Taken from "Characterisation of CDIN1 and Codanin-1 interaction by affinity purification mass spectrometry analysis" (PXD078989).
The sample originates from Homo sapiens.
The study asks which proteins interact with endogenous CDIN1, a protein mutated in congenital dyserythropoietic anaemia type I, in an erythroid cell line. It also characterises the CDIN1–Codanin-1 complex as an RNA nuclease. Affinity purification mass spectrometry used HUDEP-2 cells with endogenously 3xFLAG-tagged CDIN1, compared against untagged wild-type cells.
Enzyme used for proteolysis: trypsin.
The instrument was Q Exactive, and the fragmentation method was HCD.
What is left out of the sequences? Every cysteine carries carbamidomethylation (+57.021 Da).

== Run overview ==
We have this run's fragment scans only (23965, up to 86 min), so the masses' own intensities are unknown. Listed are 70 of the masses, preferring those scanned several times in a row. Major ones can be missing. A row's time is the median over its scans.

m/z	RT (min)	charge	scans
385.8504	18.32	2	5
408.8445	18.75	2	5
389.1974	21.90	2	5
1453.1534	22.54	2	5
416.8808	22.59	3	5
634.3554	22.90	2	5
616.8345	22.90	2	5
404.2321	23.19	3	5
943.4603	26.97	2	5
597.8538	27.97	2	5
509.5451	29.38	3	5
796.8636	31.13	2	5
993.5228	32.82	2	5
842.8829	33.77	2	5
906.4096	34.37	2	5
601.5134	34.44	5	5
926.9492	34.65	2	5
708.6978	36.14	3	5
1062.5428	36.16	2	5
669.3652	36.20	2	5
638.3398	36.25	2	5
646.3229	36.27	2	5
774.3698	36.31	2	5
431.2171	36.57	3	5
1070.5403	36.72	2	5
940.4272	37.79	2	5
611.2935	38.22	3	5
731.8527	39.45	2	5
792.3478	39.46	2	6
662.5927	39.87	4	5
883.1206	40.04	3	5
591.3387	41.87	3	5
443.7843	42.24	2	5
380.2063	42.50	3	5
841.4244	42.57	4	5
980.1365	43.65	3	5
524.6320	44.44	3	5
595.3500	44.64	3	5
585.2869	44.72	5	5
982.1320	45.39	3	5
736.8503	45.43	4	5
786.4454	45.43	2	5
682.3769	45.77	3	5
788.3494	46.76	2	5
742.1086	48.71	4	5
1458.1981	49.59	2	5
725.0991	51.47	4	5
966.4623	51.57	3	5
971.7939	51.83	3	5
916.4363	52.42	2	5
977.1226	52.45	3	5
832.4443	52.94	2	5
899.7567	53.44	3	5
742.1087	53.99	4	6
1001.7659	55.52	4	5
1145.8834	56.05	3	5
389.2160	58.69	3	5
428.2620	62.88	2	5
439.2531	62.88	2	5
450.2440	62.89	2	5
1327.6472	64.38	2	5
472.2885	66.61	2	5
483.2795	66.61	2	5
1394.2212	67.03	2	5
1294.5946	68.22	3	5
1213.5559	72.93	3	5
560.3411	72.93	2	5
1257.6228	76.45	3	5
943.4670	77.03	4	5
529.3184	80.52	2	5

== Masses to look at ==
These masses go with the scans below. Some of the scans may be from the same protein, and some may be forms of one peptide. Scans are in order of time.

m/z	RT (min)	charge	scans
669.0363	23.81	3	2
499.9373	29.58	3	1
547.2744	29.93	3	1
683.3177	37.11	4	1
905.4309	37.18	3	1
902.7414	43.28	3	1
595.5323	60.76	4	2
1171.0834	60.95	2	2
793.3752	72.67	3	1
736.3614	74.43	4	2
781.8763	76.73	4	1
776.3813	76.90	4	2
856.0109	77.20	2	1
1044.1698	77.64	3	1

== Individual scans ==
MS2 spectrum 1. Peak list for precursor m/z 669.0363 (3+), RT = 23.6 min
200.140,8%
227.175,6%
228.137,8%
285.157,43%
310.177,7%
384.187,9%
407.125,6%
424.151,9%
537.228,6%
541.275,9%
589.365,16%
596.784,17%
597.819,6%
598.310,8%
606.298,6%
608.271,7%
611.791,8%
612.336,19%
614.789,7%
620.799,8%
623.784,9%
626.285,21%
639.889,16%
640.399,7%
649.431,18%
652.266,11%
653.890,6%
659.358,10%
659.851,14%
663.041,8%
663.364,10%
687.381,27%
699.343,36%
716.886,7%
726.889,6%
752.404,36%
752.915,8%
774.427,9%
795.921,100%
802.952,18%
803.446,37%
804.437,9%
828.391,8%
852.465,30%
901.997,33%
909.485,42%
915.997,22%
Explained peaks: int. LN-28 = 200.140, int. LN = 228.137, b3 = 285.157, y3-17 = 384.187, y9^2 = 541.275, b11^2 = 589.365, y10^2 = 597.819, y16^3 = 612.336, b12^2 = 653.890, prec-18^3 = 663.041, prec-17^3 = 663.364, y6 = 699.343, y12-17^2 = 716.886, y13-17^2 = 752.404, y14-17^2 = 795.921, b15^2 = 802.952, y14^2 = 804.437, y7 = 828.391, y15-17^2 = 852.465, y16-17^2 = 909.485, b17^2 = 915.997
Peptide: GLNISAVRLPREPSNPER (0.90)
From: Eukaryotic translation initiation factor 4B (EIF4B, P23588)

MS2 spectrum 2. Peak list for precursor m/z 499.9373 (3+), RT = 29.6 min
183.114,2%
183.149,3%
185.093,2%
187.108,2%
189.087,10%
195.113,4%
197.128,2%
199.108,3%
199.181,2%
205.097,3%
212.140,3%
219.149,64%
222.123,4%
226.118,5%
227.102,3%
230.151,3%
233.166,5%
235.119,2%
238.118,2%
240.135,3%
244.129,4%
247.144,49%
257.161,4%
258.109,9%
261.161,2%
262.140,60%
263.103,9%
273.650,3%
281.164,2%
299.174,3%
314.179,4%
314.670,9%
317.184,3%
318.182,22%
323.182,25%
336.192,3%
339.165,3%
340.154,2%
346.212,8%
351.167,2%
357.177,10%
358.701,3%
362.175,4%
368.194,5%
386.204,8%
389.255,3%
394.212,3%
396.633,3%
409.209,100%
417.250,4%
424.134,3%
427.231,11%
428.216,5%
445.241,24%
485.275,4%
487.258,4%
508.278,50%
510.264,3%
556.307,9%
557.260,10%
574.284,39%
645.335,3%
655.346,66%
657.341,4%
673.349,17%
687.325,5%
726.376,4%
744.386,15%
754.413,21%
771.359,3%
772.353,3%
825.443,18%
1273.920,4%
Explained peaks: b2 = 189.087, int. TK-18 = 212.140, int. VF-28 = 219.149, int. TK = 230.151, y2-18 = 244.129, int. VF = 247.144, int. KQ = 257.161, int. QE = 258.109, y2 = 262.140, int. FD = 263.103, b3-18 = 299.174, b3 = 317.184, int. AVF = 318.182, int. QEV-18 = 339.165, int. VFV = 346.212, int. QEV = 357.177, int. VFD = 362.175, int. KQE-18 = 368.194, int. KQE = 386.204, int. FVF = 394.212, y3 = 409.209, int. VAVF = 417.250, b4-18 = 427.231, b4-17 = 428.216, b4 = 445.241, int. KQEV = 485.275, b9-17^2 = 487.258, y4 = 508.278, b5-17 = 557.260, b5 = 574.284, y5 = 655.346, b6 = 673.349, b7-18 = 726.376, b7 = 744.386, y6 = 754.413, y7 = 825.443
Peptide: STKQEVAVFVFDK (0.99)
From: SCY1-like protein 2 (SCYL2, Q6P3W7)

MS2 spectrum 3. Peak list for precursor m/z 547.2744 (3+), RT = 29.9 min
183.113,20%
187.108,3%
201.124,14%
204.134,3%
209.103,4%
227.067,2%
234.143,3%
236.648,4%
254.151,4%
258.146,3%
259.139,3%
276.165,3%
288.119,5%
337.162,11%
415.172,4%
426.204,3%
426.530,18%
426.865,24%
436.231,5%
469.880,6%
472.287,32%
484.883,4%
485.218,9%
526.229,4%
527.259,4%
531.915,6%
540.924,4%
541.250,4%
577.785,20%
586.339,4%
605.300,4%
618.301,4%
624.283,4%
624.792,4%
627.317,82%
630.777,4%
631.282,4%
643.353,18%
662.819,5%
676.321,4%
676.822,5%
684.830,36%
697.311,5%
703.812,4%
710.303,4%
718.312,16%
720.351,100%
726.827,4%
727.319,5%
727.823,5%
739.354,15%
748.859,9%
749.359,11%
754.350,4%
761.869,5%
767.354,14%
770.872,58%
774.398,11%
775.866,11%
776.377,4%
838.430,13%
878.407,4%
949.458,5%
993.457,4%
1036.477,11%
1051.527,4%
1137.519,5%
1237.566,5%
Explained peaks: no assignments
Peptide: unidentified

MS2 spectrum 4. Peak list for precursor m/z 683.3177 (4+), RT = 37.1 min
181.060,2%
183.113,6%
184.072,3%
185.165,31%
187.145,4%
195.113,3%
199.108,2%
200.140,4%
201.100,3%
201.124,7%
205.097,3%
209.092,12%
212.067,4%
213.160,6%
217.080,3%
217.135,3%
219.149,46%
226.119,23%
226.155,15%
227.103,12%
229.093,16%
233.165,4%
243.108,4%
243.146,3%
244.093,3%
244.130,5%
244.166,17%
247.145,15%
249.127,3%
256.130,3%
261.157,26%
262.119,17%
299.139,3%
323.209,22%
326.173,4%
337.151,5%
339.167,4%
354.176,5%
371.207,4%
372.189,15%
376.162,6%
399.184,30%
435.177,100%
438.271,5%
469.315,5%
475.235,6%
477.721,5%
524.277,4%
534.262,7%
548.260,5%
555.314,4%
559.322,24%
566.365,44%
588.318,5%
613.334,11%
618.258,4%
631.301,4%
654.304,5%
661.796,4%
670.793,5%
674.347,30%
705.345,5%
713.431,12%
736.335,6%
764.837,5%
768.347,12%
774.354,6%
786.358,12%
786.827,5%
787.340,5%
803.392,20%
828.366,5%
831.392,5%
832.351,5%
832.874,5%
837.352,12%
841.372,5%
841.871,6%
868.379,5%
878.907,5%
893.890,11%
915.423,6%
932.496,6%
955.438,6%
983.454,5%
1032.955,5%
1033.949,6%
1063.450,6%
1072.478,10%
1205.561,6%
Explained peaks: y3^2 = 195.113, a2 = 219.149, y2-18 = 243.146, int. GAD = 244.093, y2-17 = 244.130, b2 = 247.145, y2 = 261.157, y3-18 = 371.207, y3-17 = 372.189, int. FNN = 376.162, b4 = 475.235, y5 = 559.322, b5 = 588.318, y11^2 = 631.301, y6 = 674.347, y7-17 = 786.358, y14^2 = 786.827, y7 = 803.392, b8 = 831.392, y15^2 = 837.352, y16^2 = 893.890, b18-18^2 = 955.438
Peptide: VFNNIGADLLTGSESENKEDGLQNK with a calcium ion in place of two protons (+37.947 Da); the site is not settled (0.90)
From: SCY1-like protein 2 (SCYL2, Q6P3W7)

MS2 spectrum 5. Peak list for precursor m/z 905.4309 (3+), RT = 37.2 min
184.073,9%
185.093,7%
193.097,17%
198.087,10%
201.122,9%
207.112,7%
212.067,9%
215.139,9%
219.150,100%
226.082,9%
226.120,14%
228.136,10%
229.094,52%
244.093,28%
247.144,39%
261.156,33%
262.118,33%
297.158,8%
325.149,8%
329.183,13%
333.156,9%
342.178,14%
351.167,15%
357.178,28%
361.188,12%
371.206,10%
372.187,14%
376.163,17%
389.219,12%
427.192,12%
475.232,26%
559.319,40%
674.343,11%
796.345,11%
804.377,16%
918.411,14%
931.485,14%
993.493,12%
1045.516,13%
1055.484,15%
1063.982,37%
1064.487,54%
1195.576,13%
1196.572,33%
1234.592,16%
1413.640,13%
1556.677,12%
Against scan 4, the neutral mass is about 15.97 Da lighter. Shared peaks include that scan's b2, b4, y2, y5 and y6.
Explained peaks: int. LT = 215.139, a2 = 219.150, int. NI = 228.136, int. NN = 229.094, int. GAD = 244.093, b2 = 247.144, y2 = 261.156, int. FN = 262.118, int. NNI = 342.178, int. IGAD = 357.178, b3 = 361.188, y3-18 = 371.206, y3-17 = 372.187, int. FNN = 376.163, y3 = 389.219, b4 = 475.232, y5 = 559.319, y6 = 674.343, y8 = 931.485, y9 = 1045.516, y20-17^2 = 1055.484, y20^2 = 1063.982, y20^2 M+1 = 1064.487, y10 = 1196.572, y23^2 = 1234.592, y14 = 1556.677
Peptide: VFNNIGADLLTGSESENKEDGLQNK with a sodium ion in place of a proton (+21.982 Da); the site is not settled (0.90)
From: SCY1-like protein 2 (SCYL2, Q6P3W7)

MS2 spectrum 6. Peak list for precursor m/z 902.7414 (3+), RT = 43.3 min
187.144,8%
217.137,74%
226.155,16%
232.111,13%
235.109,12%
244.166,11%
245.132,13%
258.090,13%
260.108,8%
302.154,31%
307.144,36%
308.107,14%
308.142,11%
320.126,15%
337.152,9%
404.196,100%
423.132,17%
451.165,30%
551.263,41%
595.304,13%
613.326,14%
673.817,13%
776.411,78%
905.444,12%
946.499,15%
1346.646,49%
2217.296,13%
Explained peaks: a2 = 217.137, int. PK = 226.155, int. CV-28 = 232.111, b2 = 245.132, int. PC = 258.090, int. CV = 260.108, b3 = 302.154, y2 = 307.144, int. FC = 308.107, int. GFD = 320.126, y3 = 404.196, int. DFC = 423.132, int. MGFD = 451.165, y4 = 551.263, y11^2 = 673.817, y6 = 776.411, y7 = 905.444, y11 = 1346.646
Peptide: IMGFDFCVSSTNPSEQEPKFPCK via the M+1 peak (0.85)
From: SCY1-like protein 2 (SCYL2, Q6P3W7)

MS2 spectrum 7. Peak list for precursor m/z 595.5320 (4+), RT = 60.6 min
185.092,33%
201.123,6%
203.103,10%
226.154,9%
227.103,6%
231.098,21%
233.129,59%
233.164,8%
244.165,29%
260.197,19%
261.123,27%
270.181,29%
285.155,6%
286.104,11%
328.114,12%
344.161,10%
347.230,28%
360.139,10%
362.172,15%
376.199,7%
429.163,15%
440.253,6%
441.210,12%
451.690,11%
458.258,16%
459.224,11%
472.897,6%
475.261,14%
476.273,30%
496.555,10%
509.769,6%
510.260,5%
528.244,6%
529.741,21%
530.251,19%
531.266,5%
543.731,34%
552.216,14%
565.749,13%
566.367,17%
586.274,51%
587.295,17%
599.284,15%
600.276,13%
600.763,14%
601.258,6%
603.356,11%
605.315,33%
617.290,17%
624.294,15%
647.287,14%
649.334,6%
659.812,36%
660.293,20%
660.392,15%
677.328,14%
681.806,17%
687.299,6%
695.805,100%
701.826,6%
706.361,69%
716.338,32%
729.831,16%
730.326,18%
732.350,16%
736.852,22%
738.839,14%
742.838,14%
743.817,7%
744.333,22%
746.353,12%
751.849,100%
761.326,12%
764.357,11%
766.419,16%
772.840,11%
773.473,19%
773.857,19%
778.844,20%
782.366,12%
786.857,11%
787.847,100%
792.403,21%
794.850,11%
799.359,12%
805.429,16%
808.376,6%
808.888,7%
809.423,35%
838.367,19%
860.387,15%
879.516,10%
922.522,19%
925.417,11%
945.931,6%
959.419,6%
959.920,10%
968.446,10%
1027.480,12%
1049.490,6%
Explained peaks: b2 = 185.092, y2 = 260.197, int. LGN = 285.155, int. PYT-18 = 344.161, y3 = 347.230, int. TEE = 360.139, int. PYT = 362.172, y4-18 = 458.258, int. PPYT = 459.224, y4 = 476.273, b5-18 = 528.244, b6-18 = 599.284, y10-18^2 = 600.763, y10-17^2 = 601.258, y5 = 605.315, b6 = 617.290, int. PPYTAF = 677.328, y6 = 706.361, y13-18^2 = 742.838, b7-18 = 746.353, b7 = 764.357, y7 = 805.429, y14^2 = 808.376, y18^2 = 1049.490
Peptide: SPPYTAFLGNLPYDVTEESIK + a calcium ion in place of two protons (+37.947 Da) (site open) (0.90)
From: Eukaryotic translation initiation factor 4B (EIF4B, P23588)

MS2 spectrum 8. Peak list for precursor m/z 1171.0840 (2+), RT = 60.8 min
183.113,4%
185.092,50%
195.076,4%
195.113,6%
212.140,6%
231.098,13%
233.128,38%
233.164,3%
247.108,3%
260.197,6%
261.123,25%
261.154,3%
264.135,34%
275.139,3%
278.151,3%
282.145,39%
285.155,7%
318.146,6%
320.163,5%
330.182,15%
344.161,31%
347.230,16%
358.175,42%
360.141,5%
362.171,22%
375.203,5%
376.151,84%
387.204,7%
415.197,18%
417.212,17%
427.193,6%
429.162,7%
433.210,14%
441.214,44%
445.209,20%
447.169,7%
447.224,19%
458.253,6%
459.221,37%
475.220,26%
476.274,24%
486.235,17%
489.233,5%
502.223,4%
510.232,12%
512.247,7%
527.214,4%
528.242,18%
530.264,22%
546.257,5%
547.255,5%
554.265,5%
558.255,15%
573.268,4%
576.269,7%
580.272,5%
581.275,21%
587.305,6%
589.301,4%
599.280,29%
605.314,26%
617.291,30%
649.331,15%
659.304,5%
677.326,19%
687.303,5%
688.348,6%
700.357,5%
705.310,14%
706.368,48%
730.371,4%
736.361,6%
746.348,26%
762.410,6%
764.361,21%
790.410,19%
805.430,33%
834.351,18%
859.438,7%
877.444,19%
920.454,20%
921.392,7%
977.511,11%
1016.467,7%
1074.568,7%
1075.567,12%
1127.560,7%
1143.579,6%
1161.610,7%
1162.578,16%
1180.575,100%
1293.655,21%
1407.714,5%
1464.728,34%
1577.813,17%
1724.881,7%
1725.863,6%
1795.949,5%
Relative to scan 7, this peptide measures about 37.95 Da lighter. Recurring here: scan 7's b6, b7, y2, y3, y4, y5, y6 and y7.
Explained peaks: b2 = 185.092, int. PP = 195.113, int. TE = 231.098, int. PY-28 = 233.128, y2 = 260.197, int. PY = 261.123, b3-18 = 264.135, b3 = 282.145, int. LGN = 285.155, int. TAF = 320.163, int. PYT-18 = 344.161, y3 = 347.230, int. PPY = 358.175, int. TEE = 360.141, int. PYT = 362.171, int. PYD = 376.151, a4 = 417.212, b4-18 = 427.193, int. PYTA = 433.210, b4 = 445.209, int. TEES = 447.169, y4-18 = 458.253, int. PPYT = 459.221, int. PYDV = 475.220, y4 = 476.274, int. LPYD = 489.233, b5-18 = 528.242, int. PPYTA = 530.264, b5 = 546.257, int. PYDVT = 576.269, y5-18 = 587.305, a6 = 589.301, b6-18 = 599.280, y5 = 605.314, b6 = 617.291, int. PPYTAF = 677.326, y6-18 = 688.348, int. PYDVTE = 705.310, y6 = 706.368, b7-18 = 746.348, b7 = 764.361, y7 = 805.430, b8-18 = 859.438, b8 = 877.444, y8 = 920.454, y20^2 = 1127.560, b11-18 = 1143.579, b11 = 1161.610, prec-17^2 = 1162.578, y10 = 1180.575, y11 = 1293.655, y12 = 1407.714, y13 = 1464.728, y14 = 1577.813, y15 = 1724.881
Peptide: SPPYTAFLGNLPYDVTEESIK (0.99)
From: Eukaryotic translation initiation factor 4B (EIF4B, P23588)

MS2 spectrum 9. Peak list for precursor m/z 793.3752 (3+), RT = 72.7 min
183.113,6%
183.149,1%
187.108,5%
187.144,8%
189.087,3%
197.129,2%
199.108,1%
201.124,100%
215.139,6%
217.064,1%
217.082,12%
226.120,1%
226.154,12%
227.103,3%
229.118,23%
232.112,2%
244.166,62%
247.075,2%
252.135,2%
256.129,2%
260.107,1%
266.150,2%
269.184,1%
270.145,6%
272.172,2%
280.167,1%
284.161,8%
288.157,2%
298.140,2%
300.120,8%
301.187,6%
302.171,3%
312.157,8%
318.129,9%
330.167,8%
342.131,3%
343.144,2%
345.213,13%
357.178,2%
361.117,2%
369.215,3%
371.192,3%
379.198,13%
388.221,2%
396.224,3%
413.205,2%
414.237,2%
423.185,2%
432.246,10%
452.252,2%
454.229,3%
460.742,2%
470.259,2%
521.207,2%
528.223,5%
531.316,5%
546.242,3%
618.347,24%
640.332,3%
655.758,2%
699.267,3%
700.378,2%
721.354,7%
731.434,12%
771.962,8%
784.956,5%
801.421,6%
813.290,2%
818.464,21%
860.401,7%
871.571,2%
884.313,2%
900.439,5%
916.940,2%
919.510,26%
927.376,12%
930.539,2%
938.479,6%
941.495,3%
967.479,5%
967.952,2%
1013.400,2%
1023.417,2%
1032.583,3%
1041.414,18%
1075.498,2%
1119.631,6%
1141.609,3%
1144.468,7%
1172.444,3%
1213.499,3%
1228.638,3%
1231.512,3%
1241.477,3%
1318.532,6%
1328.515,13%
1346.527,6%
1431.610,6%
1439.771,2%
Explained peaks: int. SV = 187.108, int. LT-28 = 187.144, int. TS = 189.087, int. LT-18 = 197.129, int. TP = 199.108, a2 = 201.124, int. LT = 215.139, int. TD = 217.082, y2-18 = 226.154, b2 = 229.118, y2 = 244.166, int. SSL-18 = 270.145, int. SSL = 288.157, int. TDT-18 = 300.120, a3 = 302.171, b3-18 = 312.157, int. TDT = 318.129, b3 = 330.167, y3 = 345.213, y4-18 = 414.237, y4 = 432.246, y5 = 531.316, b5 = 546.242, y6 = 618.347, y7 = 731.434, y8 = 818.464, y16^2 = 860.401, y17^2 = 916.940, y9 = 919.510, b8 = 927.376, b9-18 = 1023.417, b9 = 1041.414, y20^2 = 1075.498, y11 = 1119.631, b11-18 = 1241.477, a12 = 1318.532, b12-18 = 1328.515, b12 = 1346.527
Peptide: DLTDTLMDNMSSLTSLSVSTPK with a sodium ion in place of a proton (+21.982 Da) (unlocalised) (0.90)
From: SCY1-like protein 2 (SCYL2, Q6P3W7)

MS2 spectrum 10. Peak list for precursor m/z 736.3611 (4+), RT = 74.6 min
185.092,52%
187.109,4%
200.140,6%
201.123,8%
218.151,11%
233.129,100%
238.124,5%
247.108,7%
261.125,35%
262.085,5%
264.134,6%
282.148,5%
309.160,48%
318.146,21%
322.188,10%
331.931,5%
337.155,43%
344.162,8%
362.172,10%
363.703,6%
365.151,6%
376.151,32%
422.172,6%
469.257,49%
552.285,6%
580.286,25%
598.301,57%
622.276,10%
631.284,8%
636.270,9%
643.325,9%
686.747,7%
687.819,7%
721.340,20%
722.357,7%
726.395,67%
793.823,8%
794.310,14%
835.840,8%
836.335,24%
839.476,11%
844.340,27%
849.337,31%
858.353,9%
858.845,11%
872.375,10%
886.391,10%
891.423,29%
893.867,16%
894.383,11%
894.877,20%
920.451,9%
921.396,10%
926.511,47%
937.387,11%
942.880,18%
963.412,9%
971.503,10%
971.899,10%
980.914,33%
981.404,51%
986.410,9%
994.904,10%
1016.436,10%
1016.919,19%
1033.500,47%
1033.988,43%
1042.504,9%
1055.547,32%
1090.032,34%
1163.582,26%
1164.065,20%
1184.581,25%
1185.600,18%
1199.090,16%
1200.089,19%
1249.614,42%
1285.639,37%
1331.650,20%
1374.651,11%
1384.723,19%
Explained peaks: b2 = 185.092, int. VT = 201.123, int. PY-28 = 233.129, int. PY = 261.125, b3-18 = 264.134, b3 = 282.148, y2 = 322.188, int. PYT-18 = 344.162, int. PYT = 362.172, y5^2 = 363.703, y3 = 469.257, int. KEFF = 552.285, y4-18 = 580.286, y4 = 598.301, y10^2 = 643.325, y5 = 726.395, y6 = 839.476, y14^2 = 891.423, y7 = 926.511, y17^2 = 1033.500, y8 = 1055.547, y18^2 = 1090.032, y19^2 = 1163.582, b21-18^2 = 1164.065, y9 = 1184.581, y20^2 = 1199.090, y21^2 = 1249.614, y10 = 1285.639, y11 = 1384.723
Peptide: SPPYTAFLGNLPYDVTEESIKEFFR with a sodium ion in place of a proton (+21.982 Da); the site is not settled (0.90)
From: Eukaryotic translation initiation factor 4B (EIF4B, P23588)

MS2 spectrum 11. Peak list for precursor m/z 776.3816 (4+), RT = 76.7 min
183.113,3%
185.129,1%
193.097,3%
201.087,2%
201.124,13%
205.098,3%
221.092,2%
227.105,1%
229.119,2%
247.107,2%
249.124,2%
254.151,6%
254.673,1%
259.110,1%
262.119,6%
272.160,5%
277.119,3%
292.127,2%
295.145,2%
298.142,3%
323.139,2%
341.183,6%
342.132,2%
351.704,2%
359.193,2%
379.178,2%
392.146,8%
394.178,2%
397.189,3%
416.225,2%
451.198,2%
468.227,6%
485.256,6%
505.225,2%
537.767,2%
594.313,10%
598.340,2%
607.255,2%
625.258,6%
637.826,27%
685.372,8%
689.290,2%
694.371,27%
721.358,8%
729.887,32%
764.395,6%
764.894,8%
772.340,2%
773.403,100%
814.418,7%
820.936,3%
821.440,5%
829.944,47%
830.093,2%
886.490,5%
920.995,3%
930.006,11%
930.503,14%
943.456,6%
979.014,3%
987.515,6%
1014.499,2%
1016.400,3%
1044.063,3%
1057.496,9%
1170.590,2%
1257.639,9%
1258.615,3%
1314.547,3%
Explained peaks: int. SL-18 = 183.113, int. AL = 185.129, int. GY-28 = 193.097, int. AE = 201.087, int. SL = 201.124, b2 = 205.098, int. GY = 221.092, int. DL = 229.119, int. EF-28 = 249.124, int. LSA-18 = 254.151, int. EF-18 = 259.110, b3 = 262.119, int. LSA = 272.160, int. EF = 277.119, int. GYA = 292.127, y6^2 = 351.704, int. SALS = 359.193, int. FED = 392.146, y7^2 = 416.225, y4-17 = 485.256, y9^2 = 537.767, y10^2 = 594.313, y5-17 = 598.340, b6-18 = 607.255, b6 = 625.258, y11^2 = 637.826, y6-17 = 685.372, y12^2 = 694.371, y13^2 = 729.887, y14-18^2 = 764.395, y14-17^2 = 764.894, b7 = 772.340, y14^2 = 773.403, y7-17 = 814.418, y15-18^2 = 820.936, y15-17^2 = 821.440, y15^2 = 829.944, y16^2 = 886.490, y17-18^2 = 920.995, y17^2 = 930.006, y17^2 M+1 = 930.503, y8-17 = 943.456, y18-17^2 = 979.014, y18^2 = 987.515, b9 = 1016.400, y19^2 = 1044.063, y9-17 = 1057.496, y10-17 = 1170.590
Peptide: GFGYAEFEDLDSLLSALSLNEESLGNRR (0.99)
From: Eukaryotic translation initiation factor 4B (EIF4B, P23588)

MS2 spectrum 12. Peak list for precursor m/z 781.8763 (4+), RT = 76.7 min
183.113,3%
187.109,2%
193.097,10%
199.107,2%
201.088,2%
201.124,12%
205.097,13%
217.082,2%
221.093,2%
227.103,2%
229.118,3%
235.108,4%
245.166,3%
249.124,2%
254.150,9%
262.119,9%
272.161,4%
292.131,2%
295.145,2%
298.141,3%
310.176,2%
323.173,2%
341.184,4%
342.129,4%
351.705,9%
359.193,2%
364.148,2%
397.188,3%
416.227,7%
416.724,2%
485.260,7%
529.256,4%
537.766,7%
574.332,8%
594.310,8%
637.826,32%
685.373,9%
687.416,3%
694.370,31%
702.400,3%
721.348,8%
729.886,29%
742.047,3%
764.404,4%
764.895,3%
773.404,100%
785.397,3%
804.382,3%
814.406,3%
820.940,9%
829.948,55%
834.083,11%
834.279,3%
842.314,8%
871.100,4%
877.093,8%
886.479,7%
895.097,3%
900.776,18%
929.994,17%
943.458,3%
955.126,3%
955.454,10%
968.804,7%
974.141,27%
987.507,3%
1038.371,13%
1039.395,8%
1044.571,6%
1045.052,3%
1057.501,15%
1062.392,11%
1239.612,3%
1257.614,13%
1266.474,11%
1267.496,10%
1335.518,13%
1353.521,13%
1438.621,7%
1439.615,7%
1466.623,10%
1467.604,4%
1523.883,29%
Relative to scan 11, the neutral mass is about 21.98 Da heavier. The peaks in common include that scan's y11^2, y12^2, y13^2, y14^2, y15^2, y16^2, y17^2 and y18^2. Shifted by that mass: scan 11's b9 to 1038.371.
Explained peaks: int. SL-18 = 183.113, int. GY-28 = 193.097, int. SL = 201.124, b2 = 205.097, int. ES = 217.082, int. GY = 221.093, int. DL = 229.118, int. YA = 235.108, int. LSA-18 = 254.150, b3 = 262.119, int. LSA = 272.161, int. GYA = 292.131, y6^2 = 351.705, int. SALS = 359.193, y7^2 = 416.227, y4-17 = 485.260, y9-17^2 = 529.256, y9^2 = 537.766, y10^2 = 594.310, y11^2 = 637.826, y6-17 = 685.373, y12^2 = 694.370, y6 = 702.400, y13^2 = 729.886, y14-18^2 = 764.404, y14-17^2 = 764.895, y14^2 = 773.404, y7-17 = 814.406, y15-18^2 = 820.940, y15^2 = 829.948, y23^3 = 877.093, y16^2 = 886.479, y24^3 = 900.776, y17^2 = 929.994, y8-17 = 943.458, y25^3 = 955.126, y25^3 M+1 = 955.454, y26^3 = 974.141, y18^2 = 987.507, b9 = 1038.371, y9-17 = 1057.501, y22^2 = 1239.612, y11-17 = 1257.614, b11 = 1266.474, b12-18 = 1335.518, b12 = 1353.521, a13 = 1438.621, a13 M+1 = 1439.615, b13 = 1466.623
Peptide: GFGYAEFEDLDSLLSALSLNEESLGNRR, carrying a sodium ion in place of a proton (+21.982 Da) at an undetermined site (0.90)
From: Eukaryotic translation initiation factor 4B (EIF4B, P23588)

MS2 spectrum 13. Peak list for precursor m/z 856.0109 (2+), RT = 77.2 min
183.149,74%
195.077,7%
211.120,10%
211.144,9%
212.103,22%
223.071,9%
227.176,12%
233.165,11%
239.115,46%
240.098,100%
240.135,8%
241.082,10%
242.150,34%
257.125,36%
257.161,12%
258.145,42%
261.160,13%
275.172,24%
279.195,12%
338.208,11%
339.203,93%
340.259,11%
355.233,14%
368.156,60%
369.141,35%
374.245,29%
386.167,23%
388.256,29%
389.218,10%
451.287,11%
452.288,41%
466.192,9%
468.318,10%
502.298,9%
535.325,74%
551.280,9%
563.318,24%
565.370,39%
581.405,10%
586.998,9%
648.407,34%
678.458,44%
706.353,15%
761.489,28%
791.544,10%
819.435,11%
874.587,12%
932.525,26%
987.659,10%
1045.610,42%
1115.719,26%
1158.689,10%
Explained peaks: int. PI-28 = 183.149, int. PI = 211.144, int. IL = 227.176, int. IF-28 = 233.165, b2-18 = 239.115, b2-17 = 240.098, int. IQ = 242.150, b2 = 257.125, y2-18 = 257.161, y2-17 = 258.145, int. IF = 261.160, y2 = 275.172, int. PIQ = 339.203, int. ILL = 340.259, int. IQI = 355.233, b3-18 = 368.156, b3-17 = 369.141, int. LIF = 374.245, b3 = 386.167, y3 = 388.256, int. FLQ = 389.218, int. PIQI = 452.288, b4-17 = 466.192, int. IQIL = 468.318, y4 = 535.325, int. PIQIL = 565.370, y5 = 648.407, int. PIQILL = 678.458, b6-18 = 706.353, y6 = 761.489, b7-18 = 819.435, b8-18 = 932.525, y8 = 987.659, b9-18 = 1045.610, y9 = 1115.719, b10-18 = 1158.689
Peptide: QQEPIQILLIFLQK (0.99)
From: SCY1-like protein 2 (SCYL2, Q6P3W7)

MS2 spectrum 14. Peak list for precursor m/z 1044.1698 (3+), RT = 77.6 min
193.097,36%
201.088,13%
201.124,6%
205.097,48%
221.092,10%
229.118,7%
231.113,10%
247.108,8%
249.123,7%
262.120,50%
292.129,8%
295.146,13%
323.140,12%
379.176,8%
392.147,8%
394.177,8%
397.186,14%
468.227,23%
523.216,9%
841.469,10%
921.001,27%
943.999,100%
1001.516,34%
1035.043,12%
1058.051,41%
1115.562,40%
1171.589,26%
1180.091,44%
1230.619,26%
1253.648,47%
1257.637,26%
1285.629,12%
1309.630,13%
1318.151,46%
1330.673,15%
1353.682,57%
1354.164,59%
Explained peaks: int. GY-28 = 193.097, int. AE = 201.088, int. SL = 201.124, b2 = 205.097, int. GY = 221.092, int. DL = 229.118, b3 = 262.120, int. GYA = 292.129, int. FED = 392.147, y17^2 = 943.999, y18^2 = 1001.516, y19^2 = 1058.051, y20^2 = 1115.562, y21-17^2 = 1171.589, y21^2 = 1180.091, y22^2 = 1253.648, y11-17 = 1285.629, y23-17^2 = 1309.630, y23^2 = 1318.151, y24^2 = 1353.682
Peptide: GFGYAEFEDLDSLLSALS[Formyl]LNEESLGNRR (0.10); or GFGYAEFEDLDSLLSALSLNEES[Formyl]LGNRR (0.10); or GFGYAEFEDLDS[Formyl]LLSALSLNEESLGNRR (0.10); or GFGYAEFEDLDSLLS[Formyl]ALSLNEESLGNRR (0.10)
The doubt is over which residue is modified.
From: Eukaryotic translation initiation factor 4B (EIF4B, P23588), if the peptide is right

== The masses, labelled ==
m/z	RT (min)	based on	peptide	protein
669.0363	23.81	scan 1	GLNISAVRLPREPSNPER	EIF4B
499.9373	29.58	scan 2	STKQEVAVFVFDK	SCYL2
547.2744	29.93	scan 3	not assigned	-
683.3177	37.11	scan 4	VFNNIGADLLTGSESENKEDGLQNK + a calcium ion in place of two protons (+37.947 Da) (site open)	SCYL2
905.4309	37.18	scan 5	VFNNIGADLLTGSESENKEDGLQNK plus a sodium ion in place of a proton (+21.982 Da), site not determined	SCYL2
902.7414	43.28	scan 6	IMGFDFCVSSTNPSEQEPKFPCK via the M+1 peak	SCYL2
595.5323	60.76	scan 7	SPPYTAFLGNLPYDVTEESIK + a calcium ion in place of two protons (+37.947 Da) (site open)	EIF4B
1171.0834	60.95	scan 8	SPPYTAFLGNLPYDVTEESIK	EIF4B
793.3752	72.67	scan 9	DLTDTLMDNMSSLTSLSVSTPK + a sodium ion in place of a proton (+21.982 Da) (site open)	SCYL2
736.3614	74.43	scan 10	SPPYTAFLGNLPYDVTEESIKEFFR, carrying a sodium ion in place of a proton (+21.982 Da) at an undetermined site	EIF4B
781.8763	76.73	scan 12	GFGYAEFEDLDSLLSALSLNEESLGNRR with a sodium ion in place of a proton (+21.982 Da) (unlocalised)	EIF4B
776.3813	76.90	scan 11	GFGYAEFEDLDSLLSALSLNEESLGNRR	EIF4B
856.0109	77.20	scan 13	QQEPIQILLIFLQK	SCYL2
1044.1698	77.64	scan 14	GFGYAEFEDLDSLLSALS[Formyl]LNEESLGNRR (only a guess)	EIF4B, if the peptide is right

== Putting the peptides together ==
- Scans 1, 7, 8, 10, 11 and 12: 4 peptides of Eukaryotic translation initiation factor 4B (EIF4B, P23588). These scans cover residues 93-135 and 138-165 of its 611 residues. Scan 14 may belong here too.
- Scans 2, 4, 5, 6, 9 and 13: 5 peptides of SCY1-like protein 2 (SCYL2, Q6P3W7). These scans cover residues 56-68, 194-216, 419-432, 648-672 and 718-739 of its 929 residues.